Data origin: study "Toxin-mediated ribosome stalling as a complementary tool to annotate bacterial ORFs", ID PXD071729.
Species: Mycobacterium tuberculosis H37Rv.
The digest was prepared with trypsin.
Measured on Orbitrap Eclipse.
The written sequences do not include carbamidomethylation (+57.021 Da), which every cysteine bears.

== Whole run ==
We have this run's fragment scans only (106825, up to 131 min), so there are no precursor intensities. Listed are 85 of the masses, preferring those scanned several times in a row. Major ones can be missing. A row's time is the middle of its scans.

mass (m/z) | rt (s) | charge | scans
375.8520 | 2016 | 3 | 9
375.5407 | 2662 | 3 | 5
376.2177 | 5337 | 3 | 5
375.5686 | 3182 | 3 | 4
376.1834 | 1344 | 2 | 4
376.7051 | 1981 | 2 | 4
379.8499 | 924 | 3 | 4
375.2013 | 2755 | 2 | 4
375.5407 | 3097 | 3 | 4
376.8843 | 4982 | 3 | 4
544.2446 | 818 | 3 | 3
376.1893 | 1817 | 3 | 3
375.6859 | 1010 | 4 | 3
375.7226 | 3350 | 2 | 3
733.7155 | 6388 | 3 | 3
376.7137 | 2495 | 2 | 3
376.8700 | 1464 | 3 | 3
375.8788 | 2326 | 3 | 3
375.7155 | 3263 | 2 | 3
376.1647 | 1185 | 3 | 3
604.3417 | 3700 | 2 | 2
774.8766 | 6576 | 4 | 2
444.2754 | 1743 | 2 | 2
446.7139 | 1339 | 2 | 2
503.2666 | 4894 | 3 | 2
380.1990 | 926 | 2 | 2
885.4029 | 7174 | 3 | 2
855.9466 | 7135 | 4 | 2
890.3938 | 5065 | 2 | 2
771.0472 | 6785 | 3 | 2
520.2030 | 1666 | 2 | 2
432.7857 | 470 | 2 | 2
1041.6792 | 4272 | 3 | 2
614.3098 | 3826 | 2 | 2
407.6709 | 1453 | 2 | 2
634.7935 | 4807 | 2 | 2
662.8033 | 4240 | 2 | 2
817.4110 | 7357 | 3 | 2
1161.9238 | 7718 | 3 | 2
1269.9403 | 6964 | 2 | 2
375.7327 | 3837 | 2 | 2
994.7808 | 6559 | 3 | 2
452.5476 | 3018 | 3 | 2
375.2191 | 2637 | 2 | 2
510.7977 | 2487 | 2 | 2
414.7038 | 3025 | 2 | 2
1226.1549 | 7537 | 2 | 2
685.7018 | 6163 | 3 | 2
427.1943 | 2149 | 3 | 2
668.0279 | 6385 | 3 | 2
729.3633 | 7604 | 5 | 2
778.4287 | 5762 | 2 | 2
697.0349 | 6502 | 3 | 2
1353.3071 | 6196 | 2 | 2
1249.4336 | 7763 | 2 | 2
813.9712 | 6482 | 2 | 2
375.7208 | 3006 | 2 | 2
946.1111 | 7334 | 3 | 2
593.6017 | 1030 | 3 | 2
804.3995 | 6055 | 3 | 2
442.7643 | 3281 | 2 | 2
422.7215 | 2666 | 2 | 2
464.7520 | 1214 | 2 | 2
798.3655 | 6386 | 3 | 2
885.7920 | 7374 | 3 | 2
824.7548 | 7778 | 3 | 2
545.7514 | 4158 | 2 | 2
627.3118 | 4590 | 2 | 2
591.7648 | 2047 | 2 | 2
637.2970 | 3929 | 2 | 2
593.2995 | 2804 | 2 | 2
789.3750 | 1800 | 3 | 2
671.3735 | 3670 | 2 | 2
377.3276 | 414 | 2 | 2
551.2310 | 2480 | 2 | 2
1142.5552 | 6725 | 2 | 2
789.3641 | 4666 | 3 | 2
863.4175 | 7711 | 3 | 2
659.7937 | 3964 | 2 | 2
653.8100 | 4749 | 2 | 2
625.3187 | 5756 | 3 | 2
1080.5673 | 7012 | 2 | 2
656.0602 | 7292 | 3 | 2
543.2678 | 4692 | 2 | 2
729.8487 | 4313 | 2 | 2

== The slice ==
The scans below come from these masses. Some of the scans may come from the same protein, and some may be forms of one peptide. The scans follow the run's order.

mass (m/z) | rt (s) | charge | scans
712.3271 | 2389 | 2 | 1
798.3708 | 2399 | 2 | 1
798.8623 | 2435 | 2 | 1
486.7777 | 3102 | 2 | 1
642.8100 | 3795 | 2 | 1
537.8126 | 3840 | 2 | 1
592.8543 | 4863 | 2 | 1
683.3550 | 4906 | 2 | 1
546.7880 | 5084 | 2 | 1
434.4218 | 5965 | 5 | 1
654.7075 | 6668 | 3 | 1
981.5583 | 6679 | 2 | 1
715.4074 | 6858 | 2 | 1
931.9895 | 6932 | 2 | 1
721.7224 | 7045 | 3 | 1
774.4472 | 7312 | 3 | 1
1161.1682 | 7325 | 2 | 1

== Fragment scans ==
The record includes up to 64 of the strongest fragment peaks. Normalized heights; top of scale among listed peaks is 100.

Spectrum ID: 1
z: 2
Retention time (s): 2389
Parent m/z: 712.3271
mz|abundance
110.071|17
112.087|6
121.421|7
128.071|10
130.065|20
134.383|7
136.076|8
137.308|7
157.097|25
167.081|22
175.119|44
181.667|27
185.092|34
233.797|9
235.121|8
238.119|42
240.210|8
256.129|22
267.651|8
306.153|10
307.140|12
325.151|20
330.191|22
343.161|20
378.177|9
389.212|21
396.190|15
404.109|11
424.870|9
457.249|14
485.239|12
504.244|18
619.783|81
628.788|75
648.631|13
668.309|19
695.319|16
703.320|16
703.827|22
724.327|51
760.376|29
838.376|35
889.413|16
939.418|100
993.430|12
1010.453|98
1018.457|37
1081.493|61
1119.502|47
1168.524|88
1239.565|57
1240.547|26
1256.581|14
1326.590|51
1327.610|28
Interpretation: PSASAATNGYDVDR, 0.99
From: Uncharacterized protein Rv2567 (Rv2567, P9WL97) (or a close relative)
Annotated peaks: 939.418 [y8+], 1010.453 [y9+], 1168.524 [y11+], 1081.493 [y10+], 1239.565 [y12+], 724.327 [y6+], 1326.590 [y13+], 175.119 [y1+], 238.119 [b3-H2O+], 838.376 [y7+], 185.092 [b2+], 157.097 [a2+], 256.129 [b3+], 703.827 [prec-H2O++ iso1], 167.081 [b2-H2O+], 389.212 [y3+], 325.151 [b4-H2O+], 343.161 [b4+], 504.244 [y4+], 703.320 [prec-H2O++], 396.190 [b5-H2O+], 993.430 [y9-NH3+], 485.239 [b6+], 136.076 [Y immonium], 112.087 [R-NH3 immonium]

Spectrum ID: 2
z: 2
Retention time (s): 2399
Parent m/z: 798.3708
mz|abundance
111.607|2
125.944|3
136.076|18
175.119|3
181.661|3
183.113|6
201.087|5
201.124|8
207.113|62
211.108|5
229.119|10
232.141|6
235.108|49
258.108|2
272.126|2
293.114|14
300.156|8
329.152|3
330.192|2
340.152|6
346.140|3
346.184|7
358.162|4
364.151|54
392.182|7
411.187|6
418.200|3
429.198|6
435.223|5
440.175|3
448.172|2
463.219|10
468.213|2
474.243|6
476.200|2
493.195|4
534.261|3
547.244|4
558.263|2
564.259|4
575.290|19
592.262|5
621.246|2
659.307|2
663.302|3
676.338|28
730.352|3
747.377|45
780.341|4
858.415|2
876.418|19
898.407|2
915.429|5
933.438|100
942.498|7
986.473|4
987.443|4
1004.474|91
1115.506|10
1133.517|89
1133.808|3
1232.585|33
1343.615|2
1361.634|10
Interpretation: AYEVEAGEATTQNGR, 0.99
From: Thioredoxin (trxB1, L7N664)
Annotated peaks: 933.438 [y9+], 1004.474 [y10+], 1133.517 [y11+], 207.113 [a2+], 364.151 [b3+], 235.108 [b2+], 747.377 [y7+], 1232.585 [y12+], 676.338 [y6+], 876.418 [y8+], 575.290 [y5+], 136.076 [Y immonium], 293.114 [internal YE], 1361.634 [y13+], 463.219 [b4+], 229.119 [internal EV], 1115.506 [y11-H2O+], 201.124 [internal EV-CO], 300.156 [internal VEA], 346.184 [y3+], 392.182 [internal YEV], 340.152 [internal EVE-H2O], 474.243 [y4+], 429.198 [internal EVEA], 232.141 [y2+], 201.087 [internal EA], 915.429 [y9-H2O+], 592.262 [b5+], 435.223 [a4+], 211.108 [internal EV-H2O], 358.162 [internal EVE], 986.473 [y10-H2O+], 987.443 [y10-NH3+], 175.119 [y1+], 663.302 [b6+], 730.352 [y7-NH3+], 346.140 [b3-H2O+], 258.108 [internal EAG], 659.307 [y6-NH3+], 558.263 [y5-NH3+], 1343.615 [y13-H2O+], 858.415 [y8-H2O+]

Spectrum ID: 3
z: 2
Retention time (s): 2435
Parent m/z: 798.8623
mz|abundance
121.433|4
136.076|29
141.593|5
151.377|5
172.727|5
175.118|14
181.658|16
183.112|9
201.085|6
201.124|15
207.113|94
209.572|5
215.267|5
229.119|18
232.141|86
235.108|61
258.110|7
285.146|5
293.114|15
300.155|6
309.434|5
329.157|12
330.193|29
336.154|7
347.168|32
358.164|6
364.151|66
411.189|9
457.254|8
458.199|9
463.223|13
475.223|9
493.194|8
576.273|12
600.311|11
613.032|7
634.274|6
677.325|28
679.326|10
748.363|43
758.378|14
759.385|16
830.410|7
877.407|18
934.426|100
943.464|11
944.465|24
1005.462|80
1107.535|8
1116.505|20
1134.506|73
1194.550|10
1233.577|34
Compared with scan 2, the neutral mass is about 0.98 Da heavier. Recurring here: that scan's b2+, b3+, b4+, y1+ and y2+. Shifted by that mass: that scan's y3+ to 347.168, y4+ to 475.223, y5+ to 576.273, y6+ to 677.325, y7+ to 748.363.
Interpretation: AYEVEAGEATTQN[Deamidated]GR, 0.99
From: Thioredoxin (trxB1, L7N664)
Annotated peaks: 934.426 [y9+], 207.113 [a2+], 232.141 [y2+], 1005.462 [y10+], 1134.506 [y11+], 364.151 [b3+], 235.108 [b2+], 748.363 [y7+], 1233.577 [y12+], 347.168 [y3+], 136.076 [Y immonium], 677.325 [y6+], 1116.505 [y11-H2O+], 877.407 [y8+], 229.119 [internal EV], 293.114 [internal YE], 201.124 [internal EV-CO], 175.118 [y1+], 463.223 [b4+], 329.157 [y3-H2O+], 576.273 [y5+], 458.199 [y4-NH3+], 475.223 [y4+], 258.110 [internal EAG], 336.154 [a3+], 358.164 [internal EVE], 201.085 [internal EA], 300.155 [internal VEA]

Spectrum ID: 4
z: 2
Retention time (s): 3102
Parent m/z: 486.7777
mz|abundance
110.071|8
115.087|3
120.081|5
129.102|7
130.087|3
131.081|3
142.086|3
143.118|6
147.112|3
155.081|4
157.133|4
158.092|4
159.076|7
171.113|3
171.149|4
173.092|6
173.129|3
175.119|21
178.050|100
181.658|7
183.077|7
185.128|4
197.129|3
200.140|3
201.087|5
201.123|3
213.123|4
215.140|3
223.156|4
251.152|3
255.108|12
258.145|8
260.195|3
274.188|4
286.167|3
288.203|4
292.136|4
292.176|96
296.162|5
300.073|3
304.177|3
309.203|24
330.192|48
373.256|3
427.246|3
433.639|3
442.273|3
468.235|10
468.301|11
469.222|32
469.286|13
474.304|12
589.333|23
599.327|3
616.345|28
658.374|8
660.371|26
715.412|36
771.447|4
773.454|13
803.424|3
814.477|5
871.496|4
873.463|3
Interpretation: TGVVEQLAR, 0.98
From: Uncharacterized transporter Rv2685 (Rv2685, P9WPD7)
Annotated peaks: 715.412 [y6+], 616.345 [y5+], 175.119 [y1+], 469.286 [y4-H2O+], 258.145 [b3+], 159.076 [b2+], 814.477 [y7+], 871.496 [y8+], 158.092 [y1-NH3+], 427.246 [y8-H2O++], 131.081 [a2+]

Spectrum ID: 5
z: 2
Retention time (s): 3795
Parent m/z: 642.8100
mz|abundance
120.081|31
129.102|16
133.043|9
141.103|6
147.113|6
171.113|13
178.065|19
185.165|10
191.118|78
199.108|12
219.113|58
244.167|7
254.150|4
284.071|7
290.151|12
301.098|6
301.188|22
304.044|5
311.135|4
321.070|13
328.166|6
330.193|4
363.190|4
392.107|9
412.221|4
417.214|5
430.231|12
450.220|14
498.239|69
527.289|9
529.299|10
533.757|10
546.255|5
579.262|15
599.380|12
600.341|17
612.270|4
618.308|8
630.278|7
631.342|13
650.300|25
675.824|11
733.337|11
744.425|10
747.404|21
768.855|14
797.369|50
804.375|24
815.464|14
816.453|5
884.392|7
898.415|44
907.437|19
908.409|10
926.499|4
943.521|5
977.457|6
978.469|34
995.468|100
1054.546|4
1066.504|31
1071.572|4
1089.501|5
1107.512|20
Interpretation: AFAPTFAESSEK, 0.99
From: Thioredoxin (trxB1, L7N664)
Annotated peaks: 995.468 [y9+], 191.118 [a2+], 498.239 [y9++], 219.113 [b2+], 797.369 [y7+], 898.415 [y8+], 120.081 [F immonium], 1066.504 [y10+], 650.300 [y6+], 129.102 [y1-H2O+], 579.262 [y5+], 450.220 [y4+], 171.113 [internal PT-CO], 290.151 [b3+], 199.108 [internal PT], 533.757 [y10++], 147.113 [y1+], 977.457 [y9-H2O+], 417.214 [internal FAPT], 546.255 [internal PTFAE], 363.190 [y3+]
Probably mixed in: CCAADDKEACFAVEGPK [z=3] - 244.167 [y2+], 301.188 [y3+], 321.070 [b2+], 392.107 [b3+], 430.231 [y4+], 529.299 [y5+], 747.404 [y7+], 907.437 [y8+], 978.469 [y9+], 1107.512 [y10+]

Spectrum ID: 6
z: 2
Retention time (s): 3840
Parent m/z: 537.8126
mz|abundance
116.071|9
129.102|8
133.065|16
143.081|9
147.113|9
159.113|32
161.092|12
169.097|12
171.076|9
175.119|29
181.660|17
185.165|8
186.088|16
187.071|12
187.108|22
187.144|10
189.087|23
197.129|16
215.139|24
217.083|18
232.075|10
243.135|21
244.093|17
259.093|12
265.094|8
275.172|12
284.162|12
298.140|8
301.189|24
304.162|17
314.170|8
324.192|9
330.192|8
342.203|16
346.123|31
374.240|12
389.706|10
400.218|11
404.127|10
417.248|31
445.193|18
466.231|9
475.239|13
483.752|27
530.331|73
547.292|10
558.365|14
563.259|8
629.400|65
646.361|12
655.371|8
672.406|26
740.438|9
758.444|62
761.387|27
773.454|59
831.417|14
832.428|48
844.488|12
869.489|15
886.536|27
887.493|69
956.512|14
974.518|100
Interpretation: STLTNALVGAK, 0.99
From: GTPase Era (era, P9WNK9)
Annotated peaks: 773.454 [y8+], 886.536 [y9+], 672.406 [y7+], 189.087 [b2+], 558.365 [y6+], 161.092 [a2+], 275.172 [y3+], 374.240 [y4+], 284.162 [b3-H2O+], 171.076 [b2-H2O+], 147.113 [y1+], 129.102 [y1-H2O+], 655.371 [y7-NH3+]
Probably mixed in: VSEEVLLER [z=2] - 175.119 [y1+], 187.108 [b2+], 304.162 [y2+], 417.248 [y3+], 445.193 [b4+], 530.331 [y4+], 629.400 [y5+], 758.444 [y6+], 974.518 [y8+]

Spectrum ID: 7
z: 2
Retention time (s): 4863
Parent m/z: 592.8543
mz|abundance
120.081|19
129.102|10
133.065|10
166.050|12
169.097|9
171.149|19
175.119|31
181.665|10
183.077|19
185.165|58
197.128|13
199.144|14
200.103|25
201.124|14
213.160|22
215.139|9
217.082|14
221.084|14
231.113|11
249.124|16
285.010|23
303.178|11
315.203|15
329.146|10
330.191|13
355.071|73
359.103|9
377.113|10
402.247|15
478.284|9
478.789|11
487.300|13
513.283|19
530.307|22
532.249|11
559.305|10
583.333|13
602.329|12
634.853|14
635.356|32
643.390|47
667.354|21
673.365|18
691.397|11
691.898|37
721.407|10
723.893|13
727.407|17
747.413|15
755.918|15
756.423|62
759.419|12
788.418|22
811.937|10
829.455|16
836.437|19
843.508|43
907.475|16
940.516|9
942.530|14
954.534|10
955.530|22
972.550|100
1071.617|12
Interpretation: IVESILQAGVR, 0.99
From: Probable transcriptional regulatory protein (Rv1167c, O50423)
Annotated peaks: 972.550 [y9+], 185.165 [a2+], 643.390 [y6+], 843.508 [y8+], 175.119 [y1+], 213.160 [b2+], 530.307 [y5+], 955.530 [y9-NH3+], 513.283 [y5-NH3+], 402.247 [y4+], 1071.617 [y10+], 954.534 [y9-H2O+]

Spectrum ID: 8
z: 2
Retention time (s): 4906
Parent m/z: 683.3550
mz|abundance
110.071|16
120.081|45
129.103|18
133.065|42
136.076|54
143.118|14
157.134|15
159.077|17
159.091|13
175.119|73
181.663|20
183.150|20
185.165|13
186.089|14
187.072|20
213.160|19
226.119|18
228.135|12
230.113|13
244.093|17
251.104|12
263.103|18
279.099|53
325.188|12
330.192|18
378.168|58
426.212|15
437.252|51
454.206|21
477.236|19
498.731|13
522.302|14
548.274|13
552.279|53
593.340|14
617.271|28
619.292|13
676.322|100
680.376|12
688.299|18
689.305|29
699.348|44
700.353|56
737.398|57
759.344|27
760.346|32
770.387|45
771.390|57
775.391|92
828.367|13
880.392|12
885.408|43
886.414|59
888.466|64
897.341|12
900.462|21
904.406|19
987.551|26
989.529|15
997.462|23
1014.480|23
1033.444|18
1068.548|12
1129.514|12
Interpretation: no reliable match
Part of the spectrum fits: SGTAHYAASGEQDAFDYVR [z=3] - 175.119 [y1+], 437.252 [y3+], 454.206 [b5+], 552.279 [y4+], 617.271 [b6+], 699.348 [y5+], 759.344 [b8+], 770.387 [y6+], 885.408 [y7+]

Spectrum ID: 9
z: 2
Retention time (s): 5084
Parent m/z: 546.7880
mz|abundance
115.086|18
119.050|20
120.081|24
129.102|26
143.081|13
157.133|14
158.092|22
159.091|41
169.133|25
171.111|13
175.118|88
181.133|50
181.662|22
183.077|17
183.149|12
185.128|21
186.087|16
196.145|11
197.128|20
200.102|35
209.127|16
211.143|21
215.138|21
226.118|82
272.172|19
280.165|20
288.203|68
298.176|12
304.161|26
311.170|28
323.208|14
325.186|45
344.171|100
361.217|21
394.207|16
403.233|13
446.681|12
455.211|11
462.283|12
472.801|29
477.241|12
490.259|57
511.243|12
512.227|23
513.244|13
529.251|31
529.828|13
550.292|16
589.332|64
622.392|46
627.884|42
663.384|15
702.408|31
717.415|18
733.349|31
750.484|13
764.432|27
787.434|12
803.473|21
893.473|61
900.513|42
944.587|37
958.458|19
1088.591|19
Interpretation: AQETLFDLR, 0.99
From: Uncharacterized protein Rv2567 (Rv2567, P9WL97) (or a close relative)
Annotated peaks: 175.118 [y1+], 288.203 [y2+], 893.473 [y7+], 200.102 [b2+], 764.432 [y6+], 120.081 [F immonium], 158.092 [y1-NH3+], 183.077 [b2-NH3+], 550.292 [y4+], 663.384 [y5+], 403.233 [y3+]

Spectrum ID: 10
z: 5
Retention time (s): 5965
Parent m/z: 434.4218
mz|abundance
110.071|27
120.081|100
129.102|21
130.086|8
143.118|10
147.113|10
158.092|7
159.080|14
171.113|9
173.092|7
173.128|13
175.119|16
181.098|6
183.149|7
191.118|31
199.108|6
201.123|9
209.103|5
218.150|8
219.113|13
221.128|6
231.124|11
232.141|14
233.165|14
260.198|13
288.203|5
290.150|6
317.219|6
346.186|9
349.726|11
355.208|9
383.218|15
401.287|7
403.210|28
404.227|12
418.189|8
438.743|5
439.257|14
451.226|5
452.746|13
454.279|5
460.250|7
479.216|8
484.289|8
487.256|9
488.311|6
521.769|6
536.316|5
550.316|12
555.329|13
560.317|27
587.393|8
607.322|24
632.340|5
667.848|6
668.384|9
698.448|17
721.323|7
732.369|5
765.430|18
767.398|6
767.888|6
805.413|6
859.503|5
Relative to scan 5, this peptide measures about 883.47 Da heavier. Shared peaks include scan 5's b2+, b3+ and y1+.
Interpretation: AFAPTFAESSEKHPDVVHAK, 0.90
From: Thioredoxin (trxB1, L7N664)
Annotated peaks: 120.081 [F immonium], 191.118 [a2+], 110.071 [H immonium], 129.102 [y1-H2O+], 765.430 [y7+], 383.218 [y7++], 219.113 [b2+], 147.113 [y1+], 355.208 [y3+], 668.384 [y6+], 201.123 [y2-NH3+], 130.086 [y1-NH3+], 218.150 [y2+], 290.150 [b3+], 767.398 [y14++], 454.279 [y4+], 536.316 [y5-NH3+]
Probably mixed in: HFGHIVNVSSVGVQTR [z=4] - 175.119 [y1+], 404.227 [y3+], 479.216 [b4+], 560.317 [y5+], 805.413 [b7+]

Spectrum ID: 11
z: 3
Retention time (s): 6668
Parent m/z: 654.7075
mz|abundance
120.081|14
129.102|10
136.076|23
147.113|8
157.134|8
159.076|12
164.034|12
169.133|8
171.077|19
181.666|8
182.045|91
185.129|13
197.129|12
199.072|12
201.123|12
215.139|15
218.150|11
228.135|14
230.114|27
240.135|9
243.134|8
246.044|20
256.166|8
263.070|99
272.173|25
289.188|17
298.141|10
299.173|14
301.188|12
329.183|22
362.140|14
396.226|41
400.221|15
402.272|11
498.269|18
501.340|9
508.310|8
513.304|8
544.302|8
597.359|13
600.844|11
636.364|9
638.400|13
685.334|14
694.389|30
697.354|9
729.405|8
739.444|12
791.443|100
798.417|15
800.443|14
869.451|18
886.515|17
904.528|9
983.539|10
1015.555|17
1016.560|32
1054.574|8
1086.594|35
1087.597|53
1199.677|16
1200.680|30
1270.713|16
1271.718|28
Interpretation: ELVLAAVQYALPPVPEPR, 0.90
From: Probable transcriptional regulatory protein (Rv1167c, O50423)
Annotated peaks: 791.443 [y7+], 396.226 [y7++], 694.389 [y6+], 272.173 [y2+], 136.076 [Y immonium], 498.269 [y4+], 886.515 [y8-H2O+], 215.139 [a2+], 299.173 [y5++], 597.359 [b6+], 904.528 [y8+], 243.134 [b2+], 508.310 [b5-H2O+], 256.166 [internal LAA]

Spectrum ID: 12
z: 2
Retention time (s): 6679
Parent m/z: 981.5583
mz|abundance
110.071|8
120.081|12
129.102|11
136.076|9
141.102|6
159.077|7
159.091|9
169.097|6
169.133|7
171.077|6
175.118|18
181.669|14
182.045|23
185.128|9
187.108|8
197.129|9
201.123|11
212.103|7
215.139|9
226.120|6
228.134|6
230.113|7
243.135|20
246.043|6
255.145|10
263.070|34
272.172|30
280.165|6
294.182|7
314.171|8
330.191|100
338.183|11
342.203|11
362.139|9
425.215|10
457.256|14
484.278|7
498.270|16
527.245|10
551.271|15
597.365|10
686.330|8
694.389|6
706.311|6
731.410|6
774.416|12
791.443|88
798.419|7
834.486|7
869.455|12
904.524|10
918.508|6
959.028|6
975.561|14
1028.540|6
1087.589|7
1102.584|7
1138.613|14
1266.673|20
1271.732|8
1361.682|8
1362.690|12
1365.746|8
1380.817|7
The same neutral mass as scan 11, at another charge and at about the same time. The peaks in common include that scan's b2+, b6+, y2+, y4+, y6+, y7+ and y8+.
Interpretation: ELVLAAVQYALPPVPEPR, 0.98
From: Probable transcriptional regulatory protein (Rv1167c, O50423)
Annotated peaks: 791.443 [y7+], 272.172 [y2+], 243.135 [b2+], 1266.673 [y11+], 175.118 [y1+], 498.270 [y4+], 975.561 [y9+], 1138.613 [y10+], 774.416 [y7-NH3+], 342.203 [b3+], 904.524 [y8+], 255.145 [y2-NH3+], 597.365 [b6+], 136.076 [Y immonium], 215.139 [a2+], 1365.746 [y12+], 294.182 [internal PPV], 694.389 [y6+]

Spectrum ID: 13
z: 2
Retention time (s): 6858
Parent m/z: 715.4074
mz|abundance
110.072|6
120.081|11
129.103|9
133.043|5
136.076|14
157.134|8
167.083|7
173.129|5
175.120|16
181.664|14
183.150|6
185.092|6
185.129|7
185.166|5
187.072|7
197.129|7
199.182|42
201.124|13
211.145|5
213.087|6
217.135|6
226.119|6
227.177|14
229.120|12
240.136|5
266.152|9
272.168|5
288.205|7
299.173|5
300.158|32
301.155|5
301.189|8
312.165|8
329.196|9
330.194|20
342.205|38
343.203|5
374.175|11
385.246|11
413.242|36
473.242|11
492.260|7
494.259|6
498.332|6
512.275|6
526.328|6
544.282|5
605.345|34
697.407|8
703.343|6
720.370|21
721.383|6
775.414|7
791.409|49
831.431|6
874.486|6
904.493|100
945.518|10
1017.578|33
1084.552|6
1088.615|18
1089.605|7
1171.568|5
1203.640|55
Interpretation: LLDAILADLYGPR, 0.99
From: Uncharacterized protein Rv2567 (Rv2567, P9WL97) (or a close relative)
Annotated peaks: 904.493 [y8+], 1203.640 [y11+], 791.409 [y7+], 199.182 [a2+], 342.205 [b3+], 413.242 [b4+], 605.345 [y5+], 1017.578 [y9+], 300.158 [internal LDA], 720.370 [y6+], 1088.615 [y10+], 175.120 [y1+], 136.076 [Y immonium], 227.177 [b2+], 201.124 [internal LD-CO], 229.120 [internal LD], 385.246 [a4+], 329.196 [y3+], 312.165 [y3-NH3+], 157.134 [internal AI-CO], 187.072 [internal DA], 492.260 [y4+], 185.129 [internal AI], 498.332 [a5+], 526.328 [b5+], 703.343 [y6-NH3+]

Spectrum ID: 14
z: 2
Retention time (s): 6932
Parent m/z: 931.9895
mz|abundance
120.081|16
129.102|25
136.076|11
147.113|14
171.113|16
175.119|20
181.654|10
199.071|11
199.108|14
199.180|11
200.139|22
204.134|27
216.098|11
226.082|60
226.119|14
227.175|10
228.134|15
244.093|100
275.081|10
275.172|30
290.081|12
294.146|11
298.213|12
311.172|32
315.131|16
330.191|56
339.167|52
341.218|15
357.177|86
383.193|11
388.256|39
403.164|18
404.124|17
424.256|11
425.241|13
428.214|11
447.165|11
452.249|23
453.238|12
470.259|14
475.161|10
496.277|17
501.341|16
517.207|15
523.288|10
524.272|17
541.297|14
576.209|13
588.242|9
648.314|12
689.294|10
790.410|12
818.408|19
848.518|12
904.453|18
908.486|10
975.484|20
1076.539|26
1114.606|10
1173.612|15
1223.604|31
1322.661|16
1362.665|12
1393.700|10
Interpretation: ENLLAVFTANCEILAGK, 0.99
From: Probable transcriptional regulatory protein (Rv1167c, O50423)
Annotated peaks: 244.093 [b2+], 357.177 [b3+], 226.082 [b2-H2O+], 339.167 [b3-H2O+], 388.256 [y4+], 1223.604 [y11+], 275.172 [y3+], 204.134 [y2+], 1076.539 [y10+], 129.102 [y1-H2O+], 452.249 [b4-H2O+], 200.139 [internal NL-CO], 975.484 [y9+], 403.164 [internal CEI], 904.453 [y8+], 524.272 [b5-NH3+], 404.124 [internal NCE], 1322.661 [y12+], 120.081 [F immonium], 501.341 [y5+], 171.113 [internal AV], 341.218 [internal NLL], 228.134 [internal NL], 517.207 [internal NCEI], 470.259 [b4+], 541.297 [b5+], 147.113 [y1+], 453.238 [b4-NH3+], 790.410 [y7+], 298.213 [internal LLA], 290.081 [internal CE], 447.165 [internal TANC], 216.098 [a2+], 199.180 [internal LL-CO], 523.288 [b5-H2O+], 275.081 [internal NC], 1393.700 [y13+], 475.161 [internal ANCE], 227.175 [internal LL]

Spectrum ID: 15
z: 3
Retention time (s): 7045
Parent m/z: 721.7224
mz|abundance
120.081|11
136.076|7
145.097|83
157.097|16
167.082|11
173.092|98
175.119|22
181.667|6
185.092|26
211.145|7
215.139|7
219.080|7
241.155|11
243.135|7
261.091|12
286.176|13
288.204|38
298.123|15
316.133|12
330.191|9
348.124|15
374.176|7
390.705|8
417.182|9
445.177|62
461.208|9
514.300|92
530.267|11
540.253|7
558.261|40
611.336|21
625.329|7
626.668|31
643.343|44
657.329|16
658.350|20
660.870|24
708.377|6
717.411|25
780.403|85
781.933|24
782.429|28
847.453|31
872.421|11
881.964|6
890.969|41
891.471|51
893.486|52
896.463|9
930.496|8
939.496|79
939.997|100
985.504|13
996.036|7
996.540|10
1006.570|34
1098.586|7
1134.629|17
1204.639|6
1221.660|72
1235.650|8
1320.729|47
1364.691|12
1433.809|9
Interpretation: TALPSMEIVSQLLHEPELR, 0.99
From: Probable transcriptional regulatory protein (Rv1167c, O50423)
Annotated peaks: 939.997 [y16++ iso1], 173.092 [b2+], 514.300 [y4+], 780.403 [y6+], 145.097 [a2+], 939.496 [y16++], 1221.660 [y10+], 445.177 [internal PSME], 893.486 [y7+], 891.471 [y15++ iso1], 1320.729 [y11+], 643.343 [y5+], 890.969 [y15++], 558.261 [internal PSMEI], 288.204 [y2+], 1006.570 [y8+], 626.668 [y16+++], 847.453 [y14++], 782.429 [y13++ iso1], 185.092 [internal PS], 717.411 [y12++], 660.870 [y11++], 781.933 [y13++], 175.119 [y1+], 611.336 [y10++], 1134.629 [y9+], 157.097 [internal PS-CO], 657.329 [internal PSMEIV], 298.123 [internal PSM-H2O], 348.124 [internal SME], 286.176 [b3+], 316.133 [internal PSM], 261.091 [internal ME], 167.082 [internal PS-H2O], 996.540 [y17++ iso1], 1433.809 [y12+], 461.208 [internal SMEI], 930.496 [y16-H2O++], 390.705 [y6++], 215.139 [internal EI-CO], 243.135 [internal EI], 219.080 [internal SM], 996.036 [y17++], 211.145 [internal LP], 625.329 [y5-H2O+], 374.176 [internal MEI], 1204.639 [y10-NH3+], 881.964 [y15-H2O++]

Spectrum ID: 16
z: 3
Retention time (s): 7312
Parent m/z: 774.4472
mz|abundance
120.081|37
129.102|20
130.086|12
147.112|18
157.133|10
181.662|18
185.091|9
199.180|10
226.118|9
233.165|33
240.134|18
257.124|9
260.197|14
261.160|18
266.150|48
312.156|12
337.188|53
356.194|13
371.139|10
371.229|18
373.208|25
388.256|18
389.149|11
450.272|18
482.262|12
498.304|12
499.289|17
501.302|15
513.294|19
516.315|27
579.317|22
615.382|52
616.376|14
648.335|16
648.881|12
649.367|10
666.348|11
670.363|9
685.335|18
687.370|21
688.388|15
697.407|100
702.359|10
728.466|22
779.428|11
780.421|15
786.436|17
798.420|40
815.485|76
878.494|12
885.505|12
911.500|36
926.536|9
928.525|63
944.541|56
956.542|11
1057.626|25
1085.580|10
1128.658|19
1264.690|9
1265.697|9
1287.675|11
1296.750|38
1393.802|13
Interpretation: LLFNQAGALPPAALESLVQQLK, 0.98
From: Thioredoxin (trxB1, L7N664)
Annotated peaks: 697.407 [y13++], 928.525 [b9+], 944.541 [y8+], 337.188 [internal PPAA], 615.382 [y5+], 266.150 [internal PPA], 798.420 [b8-NH3+], 1296.750 [y12+], 120.081 [F immonium], 911.500 [b9-NH3+], 233.165 [internal LF-CO], 516.315 [y4+], 1057.626 [y9+], 728.466 [y6+], 579.317 [internal PPAALE], 129.102 [y1-H2O+], 1128.658 [y10+], 147.112 [y1+], 388.256 [y3+], 240.134 [internal PAA], 450.272 [internal PPAAL], 261.160 [internal LF], 371.229 [y3-NH3+], 499.289 [y4-NH3+], 260.197 [y2+], 356.194 [internal VQQ], 1393.802 [y13+], 498.304 [y4-H2O+], 130.086 [y1-NH3+], 648.881 [y12++], 482.262 [internal PAALE], 199.180 [a2+], 257.124 [internal QQ], 1265.697 [b13+ iso1], 926.536 [y8-H2O+], 1264.690 [b13+], 670.363 [b6-NH3+]

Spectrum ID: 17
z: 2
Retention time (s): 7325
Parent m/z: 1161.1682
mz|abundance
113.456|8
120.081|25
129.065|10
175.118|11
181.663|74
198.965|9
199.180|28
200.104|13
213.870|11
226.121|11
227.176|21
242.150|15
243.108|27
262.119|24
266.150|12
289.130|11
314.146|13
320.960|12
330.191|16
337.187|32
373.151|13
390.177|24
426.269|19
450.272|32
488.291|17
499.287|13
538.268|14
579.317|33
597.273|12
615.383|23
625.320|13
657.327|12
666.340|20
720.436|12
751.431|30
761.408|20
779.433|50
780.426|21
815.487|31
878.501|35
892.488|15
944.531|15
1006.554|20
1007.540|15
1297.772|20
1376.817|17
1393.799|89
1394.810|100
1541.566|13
Same neutral mass as scan 16, in a different charge state and at about the same time. Shared peaks include that scan's y5+, y8+ and y13+.
Interpretation: LLFNQAGALPPAALESLVQQLK, 0.90
From: Thioredoxin (trxB1, L7N664)
Annotated peaks: 1394.810 [y13+ iso1], 1393.799 [y13+], 579.317 [internal PPAALE], 337.187 [internal PPAA], 450.272 [internal PPAAL], 815.487 [y7+], 199.180 [a2+], 120.081 [F immonium], 390.177 [internal FNQ], 615.383 [y5+], 227.176 [b2+], 488.291 [b4+], 242.150 [internal GAL], 944.531 [y8+], 314.146 [internal NQA], 499.287 [y4-NH3+], 200.104 [internal AGA], 266.150 [internal PPA]

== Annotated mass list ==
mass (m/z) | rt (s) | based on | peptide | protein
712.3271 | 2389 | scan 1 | PSASAATNGYDVDR | Rv2567 (or a close relative)
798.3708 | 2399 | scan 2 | AYEVEAGEATTQNGR | trxB1
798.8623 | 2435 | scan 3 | AYEVEAGEATTQN[Deamidated]GR | trxB1
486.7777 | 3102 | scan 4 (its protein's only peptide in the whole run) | TGVVEQLAR | Rv2685 (rests on one peptide)
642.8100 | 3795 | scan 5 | AFAPTFAESSEK | trxB1
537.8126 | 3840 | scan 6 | STLTNALVGAK | era
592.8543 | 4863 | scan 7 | IVESILQAGVR | Probable transcriptional regulatory protein (O50423)
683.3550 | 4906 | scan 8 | not assigned | -
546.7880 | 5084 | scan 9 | AQETLFDLR | Rv2567 (or a close relative)
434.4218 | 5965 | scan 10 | AFAPTFAESSEKHPDVVHAK | trxB1
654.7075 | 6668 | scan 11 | ELVLAAVQYALPPVPEPR | Probable transcriptional regulatory protein (O50423)
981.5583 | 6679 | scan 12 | ELVLAAVQYALPPVPEPR | Probable transcriptional regulatory protein (O50423)
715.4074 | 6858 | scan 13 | LLDAILADLYGPR | Rv2567 (or a close relative)
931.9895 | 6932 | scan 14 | ENLLAVFTANCEILAGK | Probable transcriptional regulatory protein (O50423)
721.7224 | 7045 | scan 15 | TALPSMEIVSQLLHEPELR | Probable transcriptional regulatory protein (O50423)
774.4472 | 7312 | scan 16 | LLFNQAGALPPAALESLVQQLK | trxB1
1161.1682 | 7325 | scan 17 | LLFNQAGALPPAALESLVQQLK | trxB1

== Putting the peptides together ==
- Scans 1, 9 and 13: 3 peptides of Uncharacterized protein Rv2567 (Rv2567, P9WL97). These scans cover residues 3-16, 26-34 and 136-148 of its 884 residues. Each could also come from a close relative.
- Scans 2, 3, 5, 10, 16 and 17: 4 peptides of Thioredoxin (trxB1, L7N664). These scans cover residues 35-54 and 83-119 of its 123 residues.
- Scans 7, 11, 12, 14 and 15: 4 peptides of Probable transcriptional regulatory protein (Rv1167c, O50423). These scans cover residues 64-81, 88-123 and 137-147 of its 201 residues.